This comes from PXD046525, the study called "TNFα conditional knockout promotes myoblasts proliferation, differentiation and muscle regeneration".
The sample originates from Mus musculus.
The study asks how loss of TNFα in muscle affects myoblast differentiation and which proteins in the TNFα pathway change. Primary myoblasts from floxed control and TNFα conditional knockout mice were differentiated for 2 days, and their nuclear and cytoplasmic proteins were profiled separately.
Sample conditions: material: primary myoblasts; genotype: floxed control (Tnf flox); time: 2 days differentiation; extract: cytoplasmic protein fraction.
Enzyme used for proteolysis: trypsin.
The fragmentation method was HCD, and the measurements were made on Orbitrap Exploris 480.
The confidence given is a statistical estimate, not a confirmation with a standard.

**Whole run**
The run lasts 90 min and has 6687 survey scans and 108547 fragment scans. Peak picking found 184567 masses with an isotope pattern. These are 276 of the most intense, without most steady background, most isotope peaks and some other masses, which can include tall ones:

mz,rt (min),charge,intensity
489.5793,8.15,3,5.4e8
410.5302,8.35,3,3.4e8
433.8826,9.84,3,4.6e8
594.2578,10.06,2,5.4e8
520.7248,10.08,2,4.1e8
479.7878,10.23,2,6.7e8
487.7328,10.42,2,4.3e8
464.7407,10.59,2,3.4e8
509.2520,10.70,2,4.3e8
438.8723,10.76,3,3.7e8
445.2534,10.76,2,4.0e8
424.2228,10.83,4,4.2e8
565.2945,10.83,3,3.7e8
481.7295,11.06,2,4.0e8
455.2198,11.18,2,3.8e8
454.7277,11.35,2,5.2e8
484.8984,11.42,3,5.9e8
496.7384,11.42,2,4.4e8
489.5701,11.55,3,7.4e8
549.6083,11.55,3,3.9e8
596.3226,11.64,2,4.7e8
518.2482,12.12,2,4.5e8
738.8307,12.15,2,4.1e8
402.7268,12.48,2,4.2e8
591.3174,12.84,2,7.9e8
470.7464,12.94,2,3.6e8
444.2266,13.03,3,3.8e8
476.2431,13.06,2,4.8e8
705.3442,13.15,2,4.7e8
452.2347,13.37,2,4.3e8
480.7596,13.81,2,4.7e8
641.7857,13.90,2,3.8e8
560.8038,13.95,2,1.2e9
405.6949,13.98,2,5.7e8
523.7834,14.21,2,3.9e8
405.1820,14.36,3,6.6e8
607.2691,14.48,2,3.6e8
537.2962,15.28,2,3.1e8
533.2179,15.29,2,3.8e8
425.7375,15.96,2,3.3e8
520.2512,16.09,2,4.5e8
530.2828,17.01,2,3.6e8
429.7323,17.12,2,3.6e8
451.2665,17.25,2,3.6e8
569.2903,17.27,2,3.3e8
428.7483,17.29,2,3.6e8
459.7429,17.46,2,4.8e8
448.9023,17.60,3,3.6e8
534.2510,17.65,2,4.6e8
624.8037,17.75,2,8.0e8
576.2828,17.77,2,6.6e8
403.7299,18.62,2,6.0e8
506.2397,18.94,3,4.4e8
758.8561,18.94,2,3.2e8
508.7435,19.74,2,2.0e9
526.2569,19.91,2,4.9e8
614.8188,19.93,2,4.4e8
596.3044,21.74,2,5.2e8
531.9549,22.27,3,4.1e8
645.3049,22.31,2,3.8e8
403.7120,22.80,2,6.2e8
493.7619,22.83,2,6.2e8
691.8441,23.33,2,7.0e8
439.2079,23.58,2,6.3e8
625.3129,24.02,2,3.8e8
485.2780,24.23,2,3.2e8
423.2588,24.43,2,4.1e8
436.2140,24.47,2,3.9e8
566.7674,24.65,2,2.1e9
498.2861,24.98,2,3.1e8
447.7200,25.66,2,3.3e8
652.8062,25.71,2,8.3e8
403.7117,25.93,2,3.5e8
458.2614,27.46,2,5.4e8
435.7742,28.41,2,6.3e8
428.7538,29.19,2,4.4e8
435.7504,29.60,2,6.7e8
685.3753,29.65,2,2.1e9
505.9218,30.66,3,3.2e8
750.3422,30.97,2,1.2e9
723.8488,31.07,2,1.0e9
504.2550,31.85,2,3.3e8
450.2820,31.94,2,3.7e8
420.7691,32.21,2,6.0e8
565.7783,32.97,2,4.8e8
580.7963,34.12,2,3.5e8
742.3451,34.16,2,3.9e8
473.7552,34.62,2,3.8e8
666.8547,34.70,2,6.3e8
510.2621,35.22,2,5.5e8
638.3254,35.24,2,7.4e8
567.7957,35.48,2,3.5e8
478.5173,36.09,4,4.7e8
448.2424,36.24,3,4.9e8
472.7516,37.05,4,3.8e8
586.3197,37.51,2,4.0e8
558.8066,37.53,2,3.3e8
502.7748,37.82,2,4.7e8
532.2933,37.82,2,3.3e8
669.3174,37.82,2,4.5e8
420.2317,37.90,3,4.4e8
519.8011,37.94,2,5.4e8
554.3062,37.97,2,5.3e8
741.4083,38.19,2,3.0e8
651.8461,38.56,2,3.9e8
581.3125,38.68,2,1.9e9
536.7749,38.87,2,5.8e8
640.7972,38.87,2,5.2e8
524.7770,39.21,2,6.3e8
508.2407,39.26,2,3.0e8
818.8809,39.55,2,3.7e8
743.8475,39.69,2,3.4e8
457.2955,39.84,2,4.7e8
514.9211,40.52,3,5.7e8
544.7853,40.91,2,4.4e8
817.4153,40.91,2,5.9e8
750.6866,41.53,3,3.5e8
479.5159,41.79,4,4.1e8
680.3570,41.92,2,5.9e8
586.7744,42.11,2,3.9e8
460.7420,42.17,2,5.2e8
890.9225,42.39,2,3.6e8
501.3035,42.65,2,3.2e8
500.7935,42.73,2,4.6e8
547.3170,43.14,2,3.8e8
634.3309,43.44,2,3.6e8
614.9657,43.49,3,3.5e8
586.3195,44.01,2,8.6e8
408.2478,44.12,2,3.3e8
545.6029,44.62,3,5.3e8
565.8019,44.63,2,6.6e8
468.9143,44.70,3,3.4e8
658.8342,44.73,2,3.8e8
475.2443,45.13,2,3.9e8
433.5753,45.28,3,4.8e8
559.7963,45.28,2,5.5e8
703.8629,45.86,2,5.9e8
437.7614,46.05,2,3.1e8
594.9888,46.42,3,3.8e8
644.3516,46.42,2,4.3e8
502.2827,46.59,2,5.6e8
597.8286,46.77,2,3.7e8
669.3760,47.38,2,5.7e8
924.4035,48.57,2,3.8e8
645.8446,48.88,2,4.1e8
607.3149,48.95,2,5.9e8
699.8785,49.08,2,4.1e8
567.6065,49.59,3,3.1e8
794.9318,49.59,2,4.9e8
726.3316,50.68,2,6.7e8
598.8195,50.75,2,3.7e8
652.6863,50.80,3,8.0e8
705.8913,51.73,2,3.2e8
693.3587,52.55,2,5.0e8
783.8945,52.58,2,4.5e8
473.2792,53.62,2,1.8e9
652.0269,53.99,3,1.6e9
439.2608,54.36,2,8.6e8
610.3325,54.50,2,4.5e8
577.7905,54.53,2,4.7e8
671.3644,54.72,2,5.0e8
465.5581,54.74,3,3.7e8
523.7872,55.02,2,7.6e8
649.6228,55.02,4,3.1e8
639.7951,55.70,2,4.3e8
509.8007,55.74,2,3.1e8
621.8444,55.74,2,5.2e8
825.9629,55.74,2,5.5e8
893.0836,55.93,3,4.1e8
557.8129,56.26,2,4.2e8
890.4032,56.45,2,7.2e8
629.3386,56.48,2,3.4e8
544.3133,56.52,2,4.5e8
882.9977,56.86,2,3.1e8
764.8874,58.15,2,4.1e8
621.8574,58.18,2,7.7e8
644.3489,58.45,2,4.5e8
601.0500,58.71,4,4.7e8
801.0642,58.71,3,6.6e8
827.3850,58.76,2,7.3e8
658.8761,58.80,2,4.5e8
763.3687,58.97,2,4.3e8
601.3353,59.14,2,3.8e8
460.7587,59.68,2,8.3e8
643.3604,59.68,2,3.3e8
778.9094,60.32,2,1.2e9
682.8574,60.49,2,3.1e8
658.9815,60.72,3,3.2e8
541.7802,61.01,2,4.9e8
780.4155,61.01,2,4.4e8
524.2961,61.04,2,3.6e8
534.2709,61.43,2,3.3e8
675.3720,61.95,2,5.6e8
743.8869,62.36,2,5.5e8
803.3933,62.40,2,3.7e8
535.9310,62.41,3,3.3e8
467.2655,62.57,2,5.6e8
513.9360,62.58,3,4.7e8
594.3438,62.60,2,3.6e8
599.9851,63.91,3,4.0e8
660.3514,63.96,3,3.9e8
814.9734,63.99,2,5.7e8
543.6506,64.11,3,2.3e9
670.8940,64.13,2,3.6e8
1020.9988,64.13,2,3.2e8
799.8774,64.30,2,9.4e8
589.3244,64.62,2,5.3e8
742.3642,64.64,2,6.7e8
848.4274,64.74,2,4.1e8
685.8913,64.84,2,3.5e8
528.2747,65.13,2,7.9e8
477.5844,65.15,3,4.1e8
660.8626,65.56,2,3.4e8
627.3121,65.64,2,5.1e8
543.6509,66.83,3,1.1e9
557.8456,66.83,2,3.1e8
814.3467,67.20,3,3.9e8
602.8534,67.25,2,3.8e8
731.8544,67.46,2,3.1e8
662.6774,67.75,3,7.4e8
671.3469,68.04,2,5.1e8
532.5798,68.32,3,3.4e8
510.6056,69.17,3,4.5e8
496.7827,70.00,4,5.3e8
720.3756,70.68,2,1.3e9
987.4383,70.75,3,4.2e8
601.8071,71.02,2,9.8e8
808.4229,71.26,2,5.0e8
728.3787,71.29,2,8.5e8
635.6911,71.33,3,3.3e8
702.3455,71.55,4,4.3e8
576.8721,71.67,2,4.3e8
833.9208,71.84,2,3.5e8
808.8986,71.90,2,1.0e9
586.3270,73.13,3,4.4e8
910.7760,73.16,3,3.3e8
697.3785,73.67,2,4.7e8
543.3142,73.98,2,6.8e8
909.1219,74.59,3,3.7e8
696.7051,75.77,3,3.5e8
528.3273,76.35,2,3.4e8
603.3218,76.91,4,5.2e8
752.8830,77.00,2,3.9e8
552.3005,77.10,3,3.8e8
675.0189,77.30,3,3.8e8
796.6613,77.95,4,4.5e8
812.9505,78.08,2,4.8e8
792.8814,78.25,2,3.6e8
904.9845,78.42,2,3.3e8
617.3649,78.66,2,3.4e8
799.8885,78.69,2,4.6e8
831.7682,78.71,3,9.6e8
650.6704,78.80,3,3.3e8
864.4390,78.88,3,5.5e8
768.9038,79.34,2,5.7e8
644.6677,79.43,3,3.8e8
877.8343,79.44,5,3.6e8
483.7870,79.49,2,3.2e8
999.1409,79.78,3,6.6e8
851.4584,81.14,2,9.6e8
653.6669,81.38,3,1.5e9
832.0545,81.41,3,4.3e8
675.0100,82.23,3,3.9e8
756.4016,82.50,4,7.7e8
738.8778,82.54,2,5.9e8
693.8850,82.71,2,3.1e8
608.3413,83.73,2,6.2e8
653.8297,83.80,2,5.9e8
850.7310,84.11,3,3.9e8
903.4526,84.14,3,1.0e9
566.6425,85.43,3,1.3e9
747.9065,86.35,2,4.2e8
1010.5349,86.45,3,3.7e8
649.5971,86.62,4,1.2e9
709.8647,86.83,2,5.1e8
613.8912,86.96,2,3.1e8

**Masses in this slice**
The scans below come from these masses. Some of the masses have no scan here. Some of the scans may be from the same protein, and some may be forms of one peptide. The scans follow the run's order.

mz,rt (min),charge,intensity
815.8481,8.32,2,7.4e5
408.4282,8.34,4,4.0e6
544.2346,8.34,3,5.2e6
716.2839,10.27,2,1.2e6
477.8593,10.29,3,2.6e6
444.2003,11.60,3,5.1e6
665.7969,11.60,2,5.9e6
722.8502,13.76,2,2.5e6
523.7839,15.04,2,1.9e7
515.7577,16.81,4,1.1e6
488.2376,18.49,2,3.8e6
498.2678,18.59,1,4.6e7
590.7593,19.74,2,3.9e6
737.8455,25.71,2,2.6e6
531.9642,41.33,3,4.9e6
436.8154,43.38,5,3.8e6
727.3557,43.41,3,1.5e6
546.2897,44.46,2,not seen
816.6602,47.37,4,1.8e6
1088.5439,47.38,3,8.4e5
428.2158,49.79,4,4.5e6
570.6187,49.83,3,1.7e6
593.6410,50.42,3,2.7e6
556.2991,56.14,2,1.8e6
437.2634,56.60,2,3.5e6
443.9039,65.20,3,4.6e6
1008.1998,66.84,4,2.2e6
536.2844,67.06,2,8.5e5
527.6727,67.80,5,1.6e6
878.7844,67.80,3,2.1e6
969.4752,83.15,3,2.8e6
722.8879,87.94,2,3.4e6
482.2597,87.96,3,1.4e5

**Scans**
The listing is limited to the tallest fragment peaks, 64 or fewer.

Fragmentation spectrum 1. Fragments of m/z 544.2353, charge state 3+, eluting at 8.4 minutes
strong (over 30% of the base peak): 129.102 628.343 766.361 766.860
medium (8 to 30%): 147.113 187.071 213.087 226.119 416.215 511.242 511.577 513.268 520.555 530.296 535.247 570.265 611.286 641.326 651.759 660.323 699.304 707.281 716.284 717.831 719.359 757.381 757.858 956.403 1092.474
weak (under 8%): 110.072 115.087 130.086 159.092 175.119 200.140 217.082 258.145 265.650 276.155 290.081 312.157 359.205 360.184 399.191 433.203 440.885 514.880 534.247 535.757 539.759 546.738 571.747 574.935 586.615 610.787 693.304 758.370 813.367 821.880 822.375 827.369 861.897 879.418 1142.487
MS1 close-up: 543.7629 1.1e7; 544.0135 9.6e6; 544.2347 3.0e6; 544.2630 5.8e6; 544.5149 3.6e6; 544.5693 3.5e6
Leading candidate: AKEC(+57.02)WEQEHEER 99%
Protein: Troponin I, slow skeletal muscle (Tnni1, Q9WUZ5)
Ions assigned:
- y10++, 716.284
- y10-H2O++, 707.281
- y4+, 570.265
- y11+++, 520.555
- y9++, 651.759
- y7+, 956.403
- y5+, 699.304
- y6+, 827.369
- b2+, 200.140
- y1+, 175.119
- Imm-W, 159.092
- y8++, 571.747
- y8+, 1142.487
- y3+, 433.203
- b3-NH3+, 312.157
- Imm-H, 110.072

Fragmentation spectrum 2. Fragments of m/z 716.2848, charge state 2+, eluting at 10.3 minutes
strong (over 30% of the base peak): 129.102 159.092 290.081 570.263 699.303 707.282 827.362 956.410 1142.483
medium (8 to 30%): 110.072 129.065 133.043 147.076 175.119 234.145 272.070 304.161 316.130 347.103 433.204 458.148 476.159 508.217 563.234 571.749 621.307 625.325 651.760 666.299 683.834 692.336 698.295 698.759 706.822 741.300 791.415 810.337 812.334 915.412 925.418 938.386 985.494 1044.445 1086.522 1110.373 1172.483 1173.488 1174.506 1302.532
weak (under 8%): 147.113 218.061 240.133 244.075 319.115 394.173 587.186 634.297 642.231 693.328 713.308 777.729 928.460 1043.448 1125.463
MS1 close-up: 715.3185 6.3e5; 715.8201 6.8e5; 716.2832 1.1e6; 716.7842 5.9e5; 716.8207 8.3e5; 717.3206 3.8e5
Compared with scan 1, the neutral mass is about 199.13 Da lighter. The peaks in common include scan 1's y3+, y4+, y5+, y6+, y7+, y8+, y8++ and y9++.
Leading candidate: EC(+57.02)WEQEHEER 99%
Protein: Troponin I, slow skeletal muscle (Tnni1, Q9WUZ5)
Ions assigned:
- precursor-H2O++, 707.282
- y8+, 1142.483
- y6+, 827.362
- y7+, 956.410
- b2+, 290.081
- y4+, 570.263
- Imm-W, 159.092
- y5+, 699.303
- y9++, 651.760
- y1+, 175.119
- y8++, 571.749
- y9+, 1302.532
- y2+, 304.161
- b3-H2O+, 458.148
- y3+, 433.204
- b2-H2O+, 272.070
- y6-NH3+, 810.337
- y8-NH3++, 563.234
- Imm-C(cam), 133.043
- b3+, 476.159
- y7-H2O+, 938.386
- Imm-H, 110.072
- WE internal, 316.130
- b4-H2O+, 587.186
- y8-NH3+, 1125.463
Probably mixed in: C(+57.02)GETGHVAINC(+57.02)SK (2+), giving y1+ 147.113, b2+ 218.061, y2+ 234.145, b3+ 347.103, y3+ 394.173, y4+ 508.217, y5+ 621.307, b6+ 642.231, y6+ 692.336, b7+ 741.300, b8+ 812.334, b9+ 925.418, y9+ 985.494

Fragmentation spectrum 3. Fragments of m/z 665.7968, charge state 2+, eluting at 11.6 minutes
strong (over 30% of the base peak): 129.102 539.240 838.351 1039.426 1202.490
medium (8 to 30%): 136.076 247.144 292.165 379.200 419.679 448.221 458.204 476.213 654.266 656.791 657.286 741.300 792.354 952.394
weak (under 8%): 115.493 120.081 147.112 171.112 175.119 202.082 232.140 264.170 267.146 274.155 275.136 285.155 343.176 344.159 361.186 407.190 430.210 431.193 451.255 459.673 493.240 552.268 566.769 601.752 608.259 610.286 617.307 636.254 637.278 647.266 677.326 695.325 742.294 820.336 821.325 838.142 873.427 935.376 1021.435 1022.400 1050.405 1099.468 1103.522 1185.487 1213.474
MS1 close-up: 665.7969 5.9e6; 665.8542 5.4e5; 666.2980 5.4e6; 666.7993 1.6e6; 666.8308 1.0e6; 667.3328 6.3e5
Leading candidate: KNVEAMSGMEGR with a sodium ion in place of a proton (+21.982 Da) (unlocalised) 90%
Protein: Troponin I, slow skeletal muscle (Tnni1, Q9WUZ5)
Ions assigned:
- y8+, 838.351
- y11+, 1202.490
- precursor-NH3++, 657.286
- b9-H2O+, 952.394
- precursor-H2O++, 656.791
- b4-NH3+, 476.213
- y8++, 419.679
- b4+, 493.240
- y1+, 175.119
- y8-NH3+, 821.325
- y2+, 232.140
- y8-H2O+, 820.336
- y3+, 361.186
- y3-NH3+, 344.159
- b6+, 695.325
- y11++, 601.752
- y3-H2O+, 343.176
- y11-NH3+, 1185.487
- b10+, 1099.468

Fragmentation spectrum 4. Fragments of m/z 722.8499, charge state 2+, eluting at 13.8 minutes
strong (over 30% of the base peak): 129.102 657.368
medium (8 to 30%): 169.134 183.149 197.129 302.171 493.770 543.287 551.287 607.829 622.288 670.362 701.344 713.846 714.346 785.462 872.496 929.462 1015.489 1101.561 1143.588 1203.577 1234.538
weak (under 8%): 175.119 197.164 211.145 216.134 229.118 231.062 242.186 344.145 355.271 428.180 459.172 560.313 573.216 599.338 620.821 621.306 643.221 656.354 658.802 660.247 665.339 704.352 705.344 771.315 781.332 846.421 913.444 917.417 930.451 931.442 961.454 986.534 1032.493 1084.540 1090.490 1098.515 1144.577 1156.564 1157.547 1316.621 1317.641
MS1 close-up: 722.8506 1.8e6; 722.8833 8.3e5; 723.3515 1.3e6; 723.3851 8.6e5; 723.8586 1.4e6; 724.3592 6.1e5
Leading candidate: DDIDNSKPGAGLSR 90%
Protein: Golgi-specific brefeldin A-resistance guanine nucleotide exchange factor 1 (Gbf1, Q6DFZ1)
Ions assigned:
- y7+, 657.368
- precursor-NH3++, 714.346
- y12++, 607.829
- precursor-H2O++, 713.846
- y6-NH3+, 543.287
- y11++, 551.287
- y9+, 872.496
- y11+, 1101.561
- y8+, 785.462
- y10++, 493.770
- b6+, 660.247
- y13++, 665.339
- y1+, 175.119
- y6+, 560.313
- b2+, 231.062
- b7-NH3+, 771.315
- b3+, 344.145
- y10+, 986.534
- y11-NH3+, 1084.540
- b4+, 459.172
- b6-NH3+, 643.221
- SK internal, 216.134
- b5+, 573.216
- DI internal, 229.118

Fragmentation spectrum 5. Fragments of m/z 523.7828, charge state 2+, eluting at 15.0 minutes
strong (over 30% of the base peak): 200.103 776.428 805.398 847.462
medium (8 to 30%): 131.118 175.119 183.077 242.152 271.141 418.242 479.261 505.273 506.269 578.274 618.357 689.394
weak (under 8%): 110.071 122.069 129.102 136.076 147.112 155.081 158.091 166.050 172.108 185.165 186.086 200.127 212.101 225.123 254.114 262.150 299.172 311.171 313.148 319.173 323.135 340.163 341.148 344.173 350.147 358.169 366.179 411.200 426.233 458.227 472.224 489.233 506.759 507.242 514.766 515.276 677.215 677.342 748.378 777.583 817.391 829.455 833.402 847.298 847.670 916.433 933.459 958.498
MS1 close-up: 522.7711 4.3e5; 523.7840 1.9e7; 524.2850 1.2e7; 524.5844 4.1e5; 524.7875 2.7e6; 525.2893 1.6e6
Leading candidate: AQASAISVGSR 99%
Protein: Tubulin-folding cofactor B (Tbcb, Q9D1E6)
Ions assigned:
- y9+, 847.462
- b2+, 200.103
- y8+, 776.428
- y5+, 505.273
- b2-NH3+, 183.077
- y6+, 618.357
- y7+, 689.394
- y1+, 175.119
- b3+, 271.141
- y10-H2O++, 479.261
- y4+, 418.242
- y10-NH3+, 958.498
- y9-H2O+, 829.455
- y3+, 319.173
- a2+, 172.108
- b4-NH3+, 341.148
- b4-H2O+, 340.163
- y2+, 262.150
- b5-H2O+, 411.200
- b3-NH3+, 254.114
- y1-NH3+, 158.091
- b4+, 358.169
Probably mixed in: LQGAVC(+57.02)GVSR (2+), giving b2+ 242.152, b3+ 299.172, y5+ 578.274, y6+ 677.342, y7+ 748.378, y8+ 805.398, y9+ 933.459

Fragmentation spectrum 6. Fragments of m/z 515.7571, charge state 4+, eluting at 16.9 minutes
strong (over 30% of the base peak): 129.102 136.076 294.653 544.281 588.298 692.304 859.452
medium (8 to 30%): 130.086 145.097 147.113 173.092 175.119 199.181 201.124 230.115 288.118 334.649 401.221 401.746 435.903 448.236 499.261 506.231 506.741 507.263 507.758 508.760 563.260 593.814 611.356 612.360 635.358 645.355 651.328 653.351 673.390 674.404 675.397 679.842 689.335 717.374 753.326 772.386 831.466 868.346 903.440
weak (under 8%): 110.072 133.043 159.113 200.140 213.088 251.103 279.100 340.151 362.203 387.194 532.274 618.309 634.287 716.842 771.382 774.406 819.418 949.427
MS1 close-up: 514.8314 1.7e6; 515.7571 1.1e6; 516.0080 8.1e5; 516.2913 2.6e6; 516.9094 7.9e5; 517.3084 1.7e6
Leading candidate: KETARPGFEAVDGNPETNK 90%
Protein: Golgi-specific brefeldin A-resistance guanine nucleotide exchange factor 1 (Gbf1, Q6DFZ1)
Ions assigned:
- y1-H2O+, 129.102
- b10++, 544.281
- y5++, 294.653
- y5+, 588.298
- y1+, 147.113
- y3-NH3++, 173.092
- b12++, 651.328
- b11++, 593.814
- b9++, 508.760
- b13++, 679.842
- y1-NH3+, 130.086
- y3+, 362.203

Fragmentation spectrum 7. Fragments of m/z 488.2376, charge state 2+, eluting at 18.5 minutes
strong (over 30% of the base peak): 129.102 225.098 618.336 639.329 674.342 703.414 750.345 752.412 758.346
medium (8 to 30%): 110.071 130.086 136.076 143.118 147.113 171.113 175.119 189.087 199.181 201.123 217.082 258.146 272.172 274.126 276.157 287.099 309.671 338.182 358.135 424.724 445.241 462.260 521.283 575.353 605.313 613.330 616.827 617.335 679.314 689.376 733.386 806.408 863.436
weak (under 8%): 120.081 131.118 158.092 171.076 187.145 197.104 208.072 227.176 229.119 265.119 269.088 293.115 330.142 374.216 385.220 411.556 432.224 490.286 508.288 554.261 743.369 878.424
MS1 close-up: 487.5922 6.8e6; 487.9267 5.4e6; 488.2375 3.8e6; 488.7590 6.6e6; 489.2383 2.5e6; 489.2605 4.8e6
Leading candidate: N(+0.98)GNAPFAQR 95%
Protein: Cytochrome c oxidase assembly factor 3 homolog, mitochondrial (Coa3, Q9D2R6)
Ions assigned:
- y5+, 618.336
- b3+, 287.099
- y1+, 175.119
- y5++, 309.671
- y4+, 521.283
- b4+, 358.135
- y6+, 689.376
- Imm-F, 120.081
- y3+, 374.216
- y1-NH3+, 158.092
- b3-H2O+, 269.088
- a4+, 330.142

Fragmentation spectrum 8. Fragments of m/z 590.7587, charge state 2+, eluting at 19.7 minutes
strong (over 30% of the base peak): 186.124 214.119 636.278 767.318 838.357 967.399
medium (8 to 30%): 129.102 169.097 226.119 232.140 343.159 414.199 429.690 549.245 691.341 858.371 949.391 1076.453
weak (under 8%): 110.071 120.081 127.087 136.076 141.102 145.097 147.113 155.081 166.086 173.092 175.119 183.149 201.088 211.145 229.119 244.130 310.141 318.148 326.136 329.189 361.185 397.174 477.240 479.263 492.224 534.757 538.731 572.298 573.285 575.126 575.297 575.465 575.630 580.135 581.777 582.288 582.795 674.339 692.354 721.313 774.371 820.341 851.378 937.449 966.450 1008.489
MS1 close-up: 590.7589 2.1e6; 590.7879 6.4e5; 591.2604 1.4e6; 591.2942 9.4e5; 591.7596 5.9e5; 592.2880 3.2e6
Relative to scan 3, the neutral mass is about 150.08 Da lighter. The peaks in common include scan 3's y1+, y2+, y3+ and y8+. Shifted by that mass: that scan's b4+ to 343.159 (b3+ here).
Leading candidate: NVEAMSGMEGR 99%
Protein: Troponin I, slow skeletal muscle (Tnni1, Q9WUZ5)
Ions assigned:
- y9+, 967.399
- a2+, 186.124
- y8+, 838.357
- y6+, 636.278
- b2+, 214.119
- y7+, 767.318
- y5+, 549.245
- b3+, 343.159
- y2+, 232.140
- b4+, 414.199
- y1+, 175.119
- y3+, 361.185
- b4-NH3+, 397.174
- VE internal, 229.119
- b3-NH3+, 326.136
- EA internal, 201.088
- b8+, 820.341
- y4+, 492.224
Probably mixed in: ATAVM(+15.99)PDGQFK (2+), giving y1+ 147.113, b2+ 173.092, b3+ 244.130, y4+ 479.263, y6+ 691.341, y8+ 937.449, y9+ 1008.489

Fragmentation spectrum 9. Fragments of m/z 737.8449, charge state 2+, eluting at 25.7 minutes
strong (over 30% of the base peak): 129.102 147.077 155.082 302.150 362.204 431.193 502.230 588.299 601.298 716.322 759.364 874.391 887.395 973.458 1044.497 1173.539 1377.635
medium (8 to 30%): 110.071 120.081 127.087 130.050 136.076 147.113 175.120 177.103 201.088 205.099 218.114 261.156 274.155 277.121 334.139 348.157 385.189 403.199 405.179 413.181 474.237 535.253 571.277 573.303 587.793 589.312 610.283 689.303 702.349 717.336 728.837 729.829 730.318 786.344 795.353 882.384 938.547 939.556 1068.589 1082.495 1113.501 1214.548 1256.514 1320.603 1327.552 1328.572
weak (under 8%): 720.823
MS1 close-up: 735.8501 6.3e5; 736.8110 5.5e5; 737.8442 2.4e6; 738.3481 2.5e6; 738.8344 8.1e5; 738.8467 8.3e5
Against scan 6, this peptide measures about 585.32 Da lighter. The peaks in common include that scan's y1+, y3+ and y5+.
Leading candidate: PGFEAVDGNPETNK 99%
Protein: Golgi-specific brefeldin A-resistance guanine nucleotide exchange factor 1 (Gbf1, Q6DFZ1)
Ions assigned:
- y8+, 874.391
- y5+, 588.299
- y10+, 1044.497
- b2+, 155.082
- y9+, 973.458
- b4+, 431.193
- y7+, 759.364
- b5+, 502.230
- y1-H2O+, 129.102
- b3+, 302.150
- y11+, 1173.539
- y13+, 1377.635
- b6+, 601.298
- b7+, 716.322
- y3+, 362.204
- b9+, 887.395
- Imm-F, 120.081
- y2+, 261.156
- y12+, 1320.603
- a4+, 403.199
- precursor-H2O++, 728.837
- a5+, 474.237
- FE internal, 277.121
- y5-NH3+, 571.277
- y1+, 147.113
- y6+, 702.349
- a6+, 573.303
- FEA internal, 348.157
- GF internal, 205.099
- GF-CO internal, 177.103
- a3+, 274.155
- a2+, 127.087
- GFEA internal, 405.179
- b13+, 1328.572
- GFE internal, 334.139
- EA internal, 201.088
- b4-H2O+, 413.181

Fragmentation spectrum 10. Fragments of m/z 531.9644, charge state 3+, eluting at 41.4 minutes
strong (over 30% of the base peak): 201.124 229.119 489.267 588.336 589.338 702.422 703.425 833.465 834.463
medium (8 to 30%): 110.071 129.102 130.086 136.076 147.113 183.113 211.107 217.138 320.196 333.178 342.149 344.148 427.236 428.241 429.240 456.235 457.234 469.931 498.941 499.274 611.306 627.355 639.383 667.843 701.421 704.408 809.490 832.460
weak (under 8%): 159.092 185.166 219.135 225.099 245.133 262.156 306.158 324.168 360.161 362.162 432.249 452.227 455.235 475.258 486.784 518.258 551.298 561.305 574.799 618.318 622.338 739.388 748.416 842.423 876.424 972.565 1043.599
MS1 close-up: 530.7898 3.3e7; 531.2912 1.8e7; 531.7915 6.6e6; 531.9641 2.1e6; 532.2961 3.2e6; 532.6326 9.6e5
Leading candidate: VSHQVAYGLHELLK 99%
Protein: Golgi-specific brefeldin A-resistance guanine nucleotide exchange factor 1 (Gbf1, Q6DFZ1)
Ions assigned:
- y1+, 147.113
- y12+++, 469.931
- Imm-H, 110.071
- y1-H2O+, 129.102
- y1-NH3+, 130.086
- Imm-Y, 136.076
- y13+++ iso1, 499.274
- y13+++, 498.941
- b11++, 611.306
- y7+, 809.490
- y5++, 320.196
- y5+, 639.383
- b12++, 667.843
- y11-NH3++, 627.355
- b4+, 452.227
- b6+, 622.338
- y8+, 972.565
- y9+, 1043.599
- b3-H2O+, 306.158
- b5+, 551.298
- b3+, 324.168
- y13-NH3++, 739.388
- y8++, 486.784
- b8+, 842.423
Probably mixed in: EVMIVGVGEK (2+), giving b2+ 229.119, y3+ 333.178, b3+ 360.161, y4+ 432.249, y5+ 489.267, y6+ 588.336, y7+ 701.421, y8+ 832.460

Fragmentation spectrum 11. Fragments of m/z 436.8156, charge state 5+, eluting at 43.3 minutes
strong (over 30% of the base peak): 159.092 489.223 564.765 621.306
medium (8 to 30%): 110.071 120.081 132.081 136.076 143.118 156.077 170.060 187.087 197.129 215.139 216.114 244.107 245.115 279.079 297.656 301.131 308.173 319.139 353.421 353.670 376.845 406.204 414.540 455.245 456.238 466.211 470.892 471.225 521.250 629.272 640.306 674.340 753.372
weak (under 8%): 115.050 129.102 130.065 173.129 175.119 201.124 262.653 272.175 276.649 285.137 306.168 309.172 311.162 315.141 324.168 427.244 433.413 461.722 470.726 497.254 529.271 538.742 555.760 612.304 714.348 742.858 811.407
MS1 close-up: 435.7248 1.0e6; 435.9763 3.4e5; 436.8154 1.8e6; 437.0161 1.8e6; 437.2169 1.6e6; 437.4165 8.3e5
Leading candidate: GLHFPSGGWLSTEHGKPGC(+57.02)R 99%
Protein: Golgi-specific brefeldin A-resistance guanine nucleotide exchange factor 1 (Gbf1, Q6DFZ1)
Ions assigned:
- y10++, 564.765
- Imm-W, 159.092
- y11++, 621.306
- y4+, 489.223
- Imm-F, 120.081
- Imm-H, 110.071
- b3+, 308.173
- y7++, 406.204
- y9++, 521.250
- y10+++, 376.845
- b4+, 455.245
- y11+++, 414.540
- y6+, 674.340
- a2+, 143.118
- GW-CO internal, 216.114
- GW internal, 244.107
- b8+, 753.372
- y4++, 245.115
- GGW internal, 301.131
- HF internal, 285.137
- precursor-NH3^5, 433.413
- y12++, 714.348
- y8++, 470.726
- a4+, 427.244
- LS internal, 201.124
- y11-H2O++, 612.304
- y8-H2O++, 461.722
- y7+, 811.407
- y10-H2O++, 555.760
- y1+, 175.119
- b6-H2O++, 311.162
- y13++, 742.858
- LS-CO internal, 173.129
- GG internal, 115.050
- b5++, 276.649

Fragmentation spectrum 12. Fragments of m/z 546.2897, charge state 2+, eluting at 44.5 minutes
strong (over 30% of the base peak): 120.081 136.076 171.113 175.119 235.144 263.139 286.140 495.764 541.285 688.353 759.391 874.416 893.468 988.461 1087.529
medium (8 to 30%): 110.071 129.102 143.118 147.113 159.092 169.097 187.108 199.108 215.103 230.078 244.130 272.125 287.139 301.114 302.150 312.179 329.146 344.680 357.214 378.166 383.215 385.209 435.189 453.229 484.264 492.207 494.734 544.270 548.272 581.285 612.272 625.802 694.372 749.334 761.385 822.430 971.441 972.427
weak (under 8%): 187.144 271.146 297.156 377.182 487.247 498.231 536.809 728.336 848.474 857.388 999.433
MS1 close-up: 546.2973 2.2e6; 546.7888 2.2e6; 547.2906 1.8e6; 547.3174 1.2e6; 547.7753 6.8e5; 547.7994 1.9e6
Leading candidate: TPAQLQFMR 99%
Protein: Cytochrome c oxidase assembly factor 3 homolog, mitochondrial (Coa3, Q9D2R6)
Ions assigned:
- Imm-F, 120.081
- a2+, 171.113
- y7+, 893.468
- y1+, 175.119
- y8++, 495.764
- y5+, 694.372
- y6+, 822.430
- y4+, 581.285
- b2+, 199.108
- y3+, 453.229
- PAQ internal, 297.156
- y8-NH3++, 487.247

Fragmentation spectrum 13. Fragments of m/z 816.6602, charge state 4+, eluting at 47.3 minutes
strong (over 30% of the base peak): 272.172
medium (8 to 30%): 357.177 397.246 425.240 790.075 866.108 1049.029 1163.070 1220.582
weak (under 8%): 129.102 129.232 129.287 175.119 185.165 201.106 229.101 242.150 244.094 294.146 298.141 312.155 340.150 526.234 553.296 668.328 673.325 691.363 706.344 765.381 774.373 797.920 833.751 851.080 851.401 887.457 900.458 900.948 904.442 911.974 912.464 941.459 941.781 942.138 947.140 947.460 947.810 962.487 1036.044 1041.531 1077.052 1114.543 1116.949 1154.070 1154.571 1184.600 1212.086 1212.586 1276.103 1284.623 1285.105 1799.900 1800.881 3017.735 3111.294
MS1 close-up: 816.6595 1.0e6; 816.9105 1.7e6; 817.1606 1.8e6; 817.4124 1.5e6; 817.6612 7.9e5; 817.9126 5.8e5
Leading candidate: (-17.03)-QTVIQDPMPAEPHSQKPLASTHLTSAAGDPR 90%
Protein: Golgi-specific brefeldin A-resistance guanine nucleotide exchange factor 1 (Gbf1, Q6DFZ1)
Ions assigned:
- y2+, 272.172
- y25+++, 866.108
- a4+, 397.246
- b4+, 425.240
- y23+++, 790.075
- IQD internal, 357.177
- IQ internal, 242.150
- y26+++, 904.442
- y20++, 1036.044
- b3+, 312.155
- b3-H2O+, 294.146
- y23++, 1184.600
- y8+, 774.373
- QD internal, 244.094
- PAE internal, 298.141
- b6+, 668.328
- y12+, 1212.586
- PM-CO internal, 201.106
- y1+, 175.119
- PMPAE internal, 526.234
- b5+, 553.296
- y9+, 887.457
- y7+, 673.325
- b7+, 765.381
- PM internal, 229.101
- y27+++, 947.140
- y24+++, 833.751

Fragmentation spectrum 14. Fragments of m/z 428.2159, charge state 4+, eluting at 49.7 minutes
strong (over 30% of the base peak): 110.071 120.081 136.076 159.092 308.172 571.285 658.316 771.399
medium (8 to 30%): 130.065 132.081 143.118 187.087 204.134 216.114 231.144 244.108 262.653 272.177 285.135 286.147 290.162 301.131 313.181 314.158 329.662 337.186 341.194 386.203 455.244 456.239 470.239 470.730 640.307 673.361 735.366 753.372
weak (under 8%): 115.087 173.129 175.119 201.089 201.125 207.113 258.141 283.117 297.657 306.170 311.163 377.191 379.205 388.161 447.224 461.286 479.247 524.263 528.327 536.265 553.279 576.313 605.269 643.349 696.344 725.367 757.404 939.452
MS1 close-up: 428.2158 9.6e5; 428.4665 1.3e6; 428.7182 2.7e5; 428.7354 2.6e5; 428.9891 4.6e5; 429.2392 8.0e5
Compared with scan 11, this peptide measures about 470.21 Da lighter. The peaks in common include that scan's b3+, b4+ and b8+. Moved by the same mass, divided by the ion's charge: that scan's y6+ to 204.134 (y2+ here), y7+ to 341.194 (y3+ here), y9++ to 286.147 (y5++ here), y10++ to 329.662 (y6++ here), y11++ to 386.203 (y7++ here).
Leading candidate: GLHFPSGGWLSTEHGK 99%
Protein: Golgi-specific brefeldin A-resistance guanine nucleotide exchange factor 1 (Gbf1, Q6DFZ1)
Ions assigned:
- Imm-W, 159.092
- y6+, 658.316
- y7+, 771.399
- b3+, 308.172
- Imm-H, 110.071
- Imm-F, 120.081
- y5+, 571.285
- b4+, 455.244
- y7++, 386.203
- y3+, 341.194
- GW internal, 244.108
- y6++, 329.662
- b8+, 753.372
- GW-CO internal, 216.114
- GGW internal, 301.131
- a2+, 143.118
- y8-NH3++, 470.730
- y4+, 470.239
- b3-H2O+, 290.162
- HF internal, 285.135
- y6-H2O+, 640.307
- y5++, 286.147
- y2+, 204.134
- b8-H2O+, 735.366
- y5-H2O+, 553.279
- y10++, 536.265
- b8++, 377.191
- b6-H2O++, 311.163
- y8++, 479.247
- b7+, 696.344
- b9+, 939.452
- LS internal, 201.125
- LS-CO internal, 173.129
- SGGW internal, 388.161

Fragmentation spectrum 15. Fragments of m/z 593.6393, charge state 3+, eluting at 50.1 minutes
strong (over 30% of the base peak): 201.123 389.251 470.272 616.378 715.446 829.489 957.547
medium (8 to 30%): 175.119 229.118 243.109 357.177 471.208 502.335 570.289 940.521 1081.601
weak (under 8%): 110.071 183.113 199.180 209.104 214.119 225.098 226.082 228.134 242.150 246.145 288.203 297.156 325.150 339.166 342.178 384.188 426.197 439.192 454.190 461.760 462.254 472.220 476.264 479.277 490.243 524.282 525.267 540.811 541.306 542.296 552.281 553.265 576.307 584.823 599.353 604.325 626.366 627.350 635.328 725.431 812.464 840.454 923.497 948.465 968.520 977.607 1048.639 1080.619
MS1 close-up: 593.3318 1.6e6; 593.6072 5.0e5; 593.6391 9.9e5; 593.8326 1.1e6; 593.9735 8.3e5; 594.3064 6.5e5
Leading candidate: HPWITPVDTQQAMVR 70%; GADIDALC(+57.02)VAPRHVER 5%
The evidence is split between these peptides.
Protein: Death-associated protein kinase 2 (Dapk2, Q8VDF3), if the peptide is right
Ions assigned under the best match:
- y1+, 175.119
- Imm-H, 110.071
- y5+, 604.325
- b5+, 635.328
- y8+, 948.465
- y4+, 476.264
Probably mixed in: DLQNVNITLR (2+), giving b2+ 229.118, y2+ 288.203, b3+ 357.177, y3+ 389.251, y4+ 502.335, b5+ 570.289, y5+ 616.378, y6+ 715.446, y7+ 829.489, y8+ 957.547

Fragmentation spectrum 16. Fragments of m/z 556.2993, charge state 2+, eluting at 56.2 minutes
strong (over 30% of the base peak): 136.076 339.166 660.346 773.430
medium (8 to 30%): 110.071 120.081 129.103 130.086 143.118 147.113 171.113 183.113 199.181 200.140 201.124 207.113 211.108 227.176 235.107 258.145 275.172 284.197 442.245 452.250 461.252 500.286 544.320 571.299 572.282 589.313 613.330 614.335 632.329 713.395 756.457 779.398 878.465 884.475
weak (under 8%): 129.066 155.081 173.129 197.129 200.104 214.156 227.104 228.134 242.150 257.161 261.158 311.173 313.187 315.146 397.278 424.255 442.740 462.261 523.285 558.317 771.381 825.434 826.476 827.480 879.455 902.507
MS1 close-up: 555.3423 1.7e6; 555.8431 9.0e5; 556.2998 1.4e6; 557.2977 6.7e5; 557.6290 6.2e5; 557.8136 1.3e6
Leading candidate: (-17.03)-QVQLAQWQK 99%
Protein: Cytochrome c oxidase assembly factor 3 homolog, mitochondrial (Coa3, Q9D2R6)
Ions assigned:
- b3+, 339.166
- y5+, 660.346
- y6+, 773.430
- a2+, 183.113
- y3+, 461.252
- y4+, 589.313
- b2+, 211.108
- b4+, 452.250
- y1+, 147.113
- y1-H2O+, 129.103
- y4-NH3+, 572.282
- y1-NH3+, 130.086
- VQ-CO internal, 200.140
- y2-NH3+, 258.145
- y2+, 275.172
- y4-H2O+, 571.299
- AQ internal, 200.104
- VQ internal, 228.134
- QLA internal, 313.187
- QL internal, 242.150
- y2-H2O+, 257.161
- a4+, 424.255
- a3+, 311.173
- y7-NH3++, 442.740
- QW internal, 315.146
- b5+, 523.285
- QL-CO internal, 214.156

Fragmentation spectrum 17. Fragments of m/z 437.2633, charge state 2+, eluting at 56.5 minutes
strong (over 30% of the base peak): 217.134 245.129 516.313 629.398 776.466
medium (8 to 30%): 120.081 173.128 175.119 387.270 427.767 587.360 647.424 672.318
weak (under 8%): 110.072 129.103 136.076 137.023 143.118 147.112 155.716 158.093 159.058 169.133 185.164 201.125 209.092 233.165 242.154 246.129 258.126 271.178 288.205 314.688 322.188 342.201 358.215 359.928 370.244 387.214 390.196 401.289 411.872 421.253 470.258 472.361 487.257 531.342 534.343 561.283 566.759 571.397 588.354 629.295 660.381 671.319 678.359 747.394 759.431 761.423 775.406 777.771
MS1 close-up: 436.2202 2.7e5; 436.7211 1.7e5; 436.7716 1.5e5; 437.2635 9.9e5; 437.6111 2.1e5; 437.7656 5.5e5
Leading candidate: PFLEVIR 99%
Protein: Golgi-specific brefeldin A-resistance guanine nucleotide exchange factor 1 (Gbf1, Q6DFZ1)
Ions assigned:
- y5+, 629.398
- y6+, 776.466
- a2+, 217.134
- b2+, 245.129
- y4+, 516.313
- y1+, 175.119
- Imm-F, 120.081
- y3+, 387.270
- y2+, 288.205
- y2-NH3+, 271.178
- b3+, 358.215
- LEV internal, 342.201
- b4+, 487.257
- y1-NH3+, 158.093
- y3-NH3+, 370.244
- y6-NH3+, 759.431

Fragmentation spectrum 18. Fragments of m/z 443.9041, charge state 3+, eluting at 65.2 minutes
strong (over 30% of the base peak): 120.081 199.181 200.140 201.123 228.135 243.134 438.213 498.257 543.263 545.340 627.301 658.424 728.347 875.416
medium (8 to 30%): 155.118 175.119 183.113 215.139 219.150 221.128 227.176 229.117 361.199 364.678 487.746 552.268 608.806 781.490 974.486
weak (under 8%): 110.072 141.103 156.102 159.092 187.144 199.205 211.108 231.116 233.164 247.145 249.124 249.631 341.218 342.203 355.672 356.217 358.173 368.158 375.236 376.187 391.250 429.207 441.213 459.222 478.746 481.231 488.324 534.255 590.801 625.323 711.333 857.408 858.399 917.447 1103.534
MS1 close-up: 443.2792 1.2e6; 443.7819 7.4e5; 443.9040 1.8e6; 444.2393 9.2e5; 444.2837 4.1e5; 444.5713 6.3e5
Leading candidate: LLEVFTEHWR 99%
Protein: Golgi-specific brefeldin A-resistance guanine nucleotide exchange factor 1 (Gbf1, Q6DFZ1)
Ions assigned:
- a2+, 199.181
- y6+, 875.416
- y5+, 728.347
- Imm-F, 120.081
- EV-CO internal, 201.123
- y6++, 438.213
- LE internal, 243.134
- y8-H2O++, 543.263
- y3+, 498.257
- y4+, 627.301
- y7+, 974.486
- y2+, 361.199
- y7++, 487.746
- LE-CO internal, 215.139
- b2+, 227.176
- y8++, 552.268
- EV internal, 229.117
- y1+, 175.119
- y5++, 364.678
- y9++, 608.806
- VF-CO internal, 219.150
- FT-CO internal, 221.128
- Imm-H, 110.072
- EV-H2O internal, 211.108
- y6-NH3+, 858.399
- LEV internal, 342.203
- y6-H2O++, 429.207
- y6-H2O+, 857.408
- y3++, 249.631
- FT internal, 249.124
- VF internal, 247.145
- EVF internal, 376.187
- y5-H2O++, 355.672
- y7-H2O++, 478.746
- y8+, 1103.534
- TEH internal, 368.158
- b3+, 356.217
- y3-NH3+, 481.231
- Imm-W, 159.092
Probably mixed in: NILGILSR (2+), giving b2+ 228.135, b3+ 341.218, y3+ 375.236, y5+ 545.340, y6+ 658.424

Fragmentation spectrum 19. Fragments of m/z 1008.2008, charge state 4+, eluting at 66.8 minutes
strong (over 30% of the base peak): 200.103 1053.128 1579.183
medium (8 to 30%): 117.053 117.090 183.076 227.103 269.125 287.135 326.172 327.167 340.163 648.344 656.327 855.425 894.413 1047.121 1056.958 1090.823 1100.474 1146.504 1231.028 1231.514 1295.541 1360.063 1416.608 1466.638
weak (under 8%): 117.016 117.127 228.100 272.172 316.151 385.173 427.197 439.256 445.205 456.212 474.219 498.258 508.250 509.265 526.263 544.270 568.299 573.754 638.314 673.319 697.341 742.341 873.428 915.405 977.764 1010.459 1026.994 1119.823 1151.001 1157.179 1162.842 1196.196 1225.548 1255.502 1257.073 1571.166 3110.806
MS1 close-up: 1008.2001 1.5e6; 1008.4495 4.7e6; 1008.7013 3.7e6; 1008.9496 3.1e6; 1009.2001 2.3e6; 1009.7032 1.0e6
Leading candidate: AQSASVESIPEVLEEC(+57.02)TSPADHSDSASVHDMDYVNPR 99%
Protein: Golgi-specific brefeldin A-resistance guanine nucleotide exchange factor 1 (Gbf1, Q6DFZ1)
Ions assigned:
- y28+++, 1053.128
- y28++, 1579.183
- b2+, 200.103
- y19++, 1056.958
- y25++, 1416.608
- b3+, 287.135
- y24++, 1360.063
- b2-NH3+, 183.076
- y20++, 1100.474
- PEV internal, 326.172
- y23++, 1295.541
- y5+, 648.344
- b3-H2O+, 269.125
- y29+++, 1090.823
- b4-H2O+, 340.163
- PE internal, 227.103
- y22++, 1231.028
- y9+, 1146.504
- b9-H2O+, 855.425
- y7+, 894.413
- y9++, 573.754
- y21++, 1151.001
- y31+++, 1162.842
- b9+, 873.428
- SVE internal, 316.151
- PEVLE internal, 568.299
- y30+++, 1119.823
- PEVLEE internal, 697.341
- y16++, 915.405
- b5-H2O+, 427.197
- b6-H2O+, 526.263
- IPEV internal, 439.256
- y2+, 272.172
- b5+, 445.205
- y26+++, 977.764
- b8-H2O+, 742.341
- b6+, 544.270
- b7+, 673.319

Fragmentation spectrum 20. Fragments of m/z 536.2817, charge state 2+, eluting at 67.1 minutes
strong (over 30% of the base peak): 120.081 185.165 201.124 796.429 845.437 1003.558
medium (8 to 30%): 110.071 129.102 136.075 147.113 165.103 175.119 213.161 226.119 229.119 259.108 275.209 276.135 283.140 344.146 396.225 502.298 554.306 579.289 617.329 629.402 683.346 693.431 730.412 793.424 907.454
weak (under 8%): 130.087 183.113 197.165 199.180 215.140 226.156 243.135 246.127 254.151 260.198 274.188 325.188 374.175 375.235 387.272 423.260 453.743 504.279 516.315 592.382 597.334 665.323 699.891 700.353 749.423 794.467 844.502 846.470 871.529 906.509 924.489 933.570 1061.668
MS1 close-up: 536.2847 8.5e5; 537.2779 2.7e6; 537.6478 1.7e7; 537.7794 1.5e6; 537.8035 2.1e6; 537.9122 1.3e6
Leading candidate: FQLEMYIK 99%
Protein: Golgi-specific brefeldin A-resistance guanine nucleotide exchange factor 1 (Gbf1, Q6DFZ1)
Ions assigned:
- Imm-F, 120.081
- y6+, 796.429
- y1-H2O+, 129.102
- b2+, 276.135
- Imm-Y, 136.075
- y1+, 147.113
- y5+, 683.346
- y4+, 554.306
- b2-NH3+, 259.108
- y1-NH3+, 130.087
- y2+, 260.198
- y7-H2O++, 453.743
- LEM internal, 374.175
- y7+, 924.489
- y3+, 423.260
Probably mixed in: DLDLDDIVR (2+), giving y1+ 175.119, b2+ 229.119, y2+ 274.188, b3+ 344.146, y3+ 387.272, y4+ 502.298, y5+ 617.329, y6+ 730.412, y7+ 845.437

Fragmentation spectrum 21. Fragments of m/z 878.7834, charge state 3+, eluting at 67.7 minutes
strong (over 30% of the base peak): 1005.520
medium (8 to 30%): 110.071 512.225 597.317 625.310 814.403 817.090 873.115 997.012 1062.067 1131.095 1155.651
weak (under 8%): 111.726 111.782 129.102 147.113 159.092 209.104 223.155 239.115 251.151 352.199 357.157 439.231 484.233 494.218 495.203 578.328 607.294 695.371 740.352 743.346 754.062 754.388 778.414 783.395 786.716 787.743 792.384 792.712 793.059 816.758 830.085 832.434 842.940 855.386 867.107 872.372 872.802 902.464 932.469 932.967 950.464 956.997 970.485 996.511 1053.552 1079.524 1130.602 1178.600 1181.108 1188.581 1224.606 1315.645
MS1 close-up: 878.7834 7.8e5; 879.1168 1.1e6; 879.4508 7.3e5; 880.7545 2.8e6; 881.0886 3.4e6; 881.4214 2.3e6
Leading candidate: WSTHIPLDEERDPLLHSFSNLK 99%
Protein: Golgi-specific brefeldin A-resistance guanine nucleotide exchange factor 1 (Gbf1, Q6DFZ1)
Ions assigned:
- y17++, 1005.520
- b5+, 625.310
- precursor-NH3+++, 873.115
- y18++, 1062.067
- b4+, 512.225
- a5+, 597.317
- Imm-H, 110.071
- y10+, 1155.651
- y19++ iso1, 1131.095
- y17-NH3++, 997.012
- y21+++ iso1, 817.090
- y14++, 842.940
- y20+++, 787.743
- y13++, 778.414
- TH internal, 239.115
- y6+, 695.371
- a4+, 484.233
- y19+++, 754.062
- b12++, 740.352
- y20++, 1181.108
- HI internal, 251.151
- THI internal, 352.199
- Imm-W, 159.092
- y19++, 1130.602
- y17-H2O++, 996.511
- y7+, 832.434
- y1+, 147.113
- HI-CO internal, 223.155
- y21+++, 816.758
- y10++, 578.328
- b4-H2O+, 494.218
- b8-H2O+, 932.469
- b5-H2O+, 607.294
- y16++, 956.997
- b3-H2O+, 357.157
- b16++, 970.485
- b8+, 950.464
- y18-NH3++, 1053.552
- b9+, 1079.524
- y1-H2O+, 129.102
- STHI internal, 439.231

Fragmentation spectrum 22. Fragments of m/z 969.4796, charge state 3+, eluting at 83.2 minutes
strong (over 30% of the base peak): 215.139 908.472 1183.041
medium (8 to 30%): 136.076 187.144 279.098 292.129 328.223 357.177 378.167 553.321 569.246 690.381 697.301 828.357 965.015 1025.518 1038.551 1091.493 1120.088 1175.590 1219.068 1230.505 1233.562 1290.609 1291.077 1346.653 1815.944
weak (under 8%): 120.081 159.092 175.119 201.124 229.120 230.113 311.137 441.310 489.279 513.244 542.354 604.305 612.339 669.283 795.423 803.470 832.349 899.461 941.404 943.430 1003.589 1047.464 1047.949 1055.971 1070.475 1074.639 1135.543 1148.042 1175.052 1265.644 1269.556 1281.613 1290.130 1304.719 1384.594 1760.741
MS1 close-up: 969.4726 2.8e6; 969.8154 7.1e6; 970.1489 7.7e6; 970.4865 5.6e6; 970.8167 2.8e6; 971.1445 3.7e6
Leading candidate: TLLLTPVGTHLTNESVC(+57.02)EIMQSC(+57.02)FR 90%
Protein: Golgi-specific brefeldin A-resistance guanine nucleotide exchange factor 1 (Gbf1, Q6DFZ1)
Ions assigned:
- y20++, 1183.041
- b2+, 215.139
- b3+, 328.223
- a2+, 187.144
- y6+, 828.357
- y21++, 1233.562
- y9+, 1230.505
- y5+, 697.301
- y4+, 569.246
- y23++, 1346.653
- y1+, 175.119
- y8+, 1070.475
- y17-H2O++, 1047.464
- y17-NH3++, 1047.949
- b4+, 441.310
- Imm-F, 120.081
- b5+, 542.354
- y14+, 1760.741
- y22-NH3++, 1281.613

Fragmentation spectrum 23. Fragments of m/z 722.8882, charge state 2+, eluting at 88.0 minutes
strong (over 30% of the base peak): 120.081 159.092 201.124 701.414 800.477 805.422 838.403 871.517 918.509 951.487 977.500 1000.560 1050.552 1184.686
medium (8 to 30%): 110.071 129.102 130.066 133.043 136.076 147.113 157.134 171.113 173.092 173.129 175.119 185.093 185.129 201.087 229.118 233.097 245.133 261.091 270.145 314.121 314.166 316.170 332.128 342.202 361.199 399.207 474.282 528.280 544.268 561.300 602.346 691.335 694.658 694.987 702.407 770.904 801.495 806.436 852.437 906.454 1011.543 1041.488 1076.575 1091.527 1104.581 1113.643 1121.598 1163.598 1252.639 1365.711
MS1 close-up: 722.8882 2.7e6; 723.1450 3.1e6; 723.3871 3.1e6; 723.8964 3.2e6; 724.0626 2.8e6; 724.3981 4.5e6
Leading candidate: EMALEAVVQLWR 99%
Protein: Golgi-specific brefeldin A-resistance guanine nucleotide exchange factor 1 (Gbf1, Q6DFZ1)
Ions assigned:
- y8+, 1000.560
- y7+, 871.517
- y5+, 701.414
- Imm-W, 159.092
- y6+, 800.477
- y10+, 1184.686
- y9+, 1113.643
- b3+, 332.128
- b11-H2O+, 1252.639
- a2+, 233.097
- y4+, 602.346
- y1+, 175.119
- b2+, 261.091
- b3-H2O+, 314.121
- y2+, 361.199
- y3+, 474.282
- MAL internal, 316.170

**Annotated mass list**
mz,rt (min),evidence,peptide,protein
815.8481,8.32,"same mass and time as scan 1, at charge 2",AKEC(+57.02)WEQEHEER,Tnni1
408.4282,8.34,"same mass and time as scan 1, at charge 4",AKEC(+57.02)WEQEHEER,Tnni1
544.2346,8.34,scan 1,AKEC(+57.02)WEQEHEER,Tnni1
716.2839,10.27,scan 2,EC(+57.02)WEQEHEER,Tnni1
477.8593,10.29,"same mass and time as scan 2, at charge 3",EC(+57.02)WEQEHEER,Tnni1
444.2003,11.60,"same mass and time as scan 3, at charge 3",KNVEAMSGMEGR + a sodium ion in place of a proton (+21.982 Da) (site open),Tnni1
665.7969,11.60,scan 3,KNVEAMSGMEGR with a sodium ion in place of a proton (+21.982 Da) (unlocalised),Tnni1
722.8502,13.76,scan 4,DDIDNSKPGAGLSR,Gbf1
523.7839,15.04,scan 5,AQASAISVGSR,Tbcb
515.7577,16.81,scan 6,KETARPGFEAVDGNPETNK,Gbf1
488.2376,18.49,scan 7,N(+0.98)GNAPFAQR,Coa3
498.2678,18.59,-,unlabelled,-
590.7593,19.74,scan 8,NVEAMSGMEGR,Tnni1
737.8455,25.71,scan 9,PGFEAVDGNPETNK,Gbf1
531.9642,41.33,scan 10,VSHQVAYGLHELLK,Gbf1
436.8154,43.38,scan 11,GLHFPSGGWLSTEHGKPGC(+57.02)R,Gbf1
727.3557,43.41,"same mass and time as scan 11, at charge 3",GLHFPSGGWLSTEHGKPGC(+57.02)R,Gbf1
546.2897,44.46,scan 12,TPAQLQFMR,Coa3
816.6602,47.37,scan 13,(-17.03)-QTVIQDPMPAEPHSQKPLASTHLTSAAGDPR,Gbf1
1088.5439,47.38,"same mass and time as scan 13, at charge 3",(-17.03)-QTVIQDPMPAEPHSQKPLASTHLTSAAGDPR,Gbf1
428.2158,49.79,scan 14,GLHFPSGGWLSTEHGK,Gbf1
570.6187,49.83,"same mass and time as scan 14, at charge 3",GLHFPSGGWLSTEHGK,Gbf1
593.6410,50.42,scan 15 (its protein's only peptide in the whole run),HPWITPVDTQQAMVR (uncertain),"Dapk2, if the peptide is right (rests on one peptide)"
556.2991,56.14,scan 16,(-17.03)-QVQLAQWQK,Coa3
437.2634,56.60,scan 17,PFLEVIR,Gbf1
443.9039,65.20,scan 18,LLEVFTEHWR,Gbf1
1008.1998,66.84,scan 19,AQSASVESIPEVLEEC(+57.02)TSPADHSDSASVHDMDYVNPR,Gbf1
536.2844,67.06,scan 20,FQLEMYIK,Gbf1
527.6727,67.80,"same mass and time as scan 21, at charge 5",WSTHIPLDEERDPLLHSFSNLK,Gbf1
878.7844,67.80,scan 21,WSTHIPLDEERDPLLHSFSNLK,Gbf1
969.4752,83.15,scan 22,TLLLTPVGTHLTNESVC(+57.02)EIMQSC(+57.02)FR,Gbf1
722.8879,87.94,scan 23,EMALEAVVQLWR,Gbf1
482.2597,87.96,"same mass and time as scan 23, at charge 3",EMALEAVVQLWR,Gbf1

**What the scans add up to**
- Scans 1, 2, 3 and 8: 4 peptides of Troponin I, slow skeletal muscle (Tnni1, Q9WUZ5). These scans cover residues 26-37 and 163-174 of its 187 residues.
- Scans 4, 6, 9, 10, 11, 13, 14, 17, 18, 19, 20, 21, 22 and 23: 14 peptides of Golgi-specific brefeldin A-resistance guanine nucleotide exchange factor 1 (Gbf1, Q6DFZ1). These scans cover residues 26-47, 67-73, 142-166, 345-381, 493-500, 519-530, 606-624, 643-662, 801-810, 1238-1251, 1352-1365 and 1721-1751 of its 1861 residues.
- Scans 7, 12 and 16: 3 peptides of Cytochrome c oxidase assembly factor 3 homolog, mitochondrial (Coa3, Q9D2R6). These scans cover residues 14-22 and 31-48 of its 108 residues.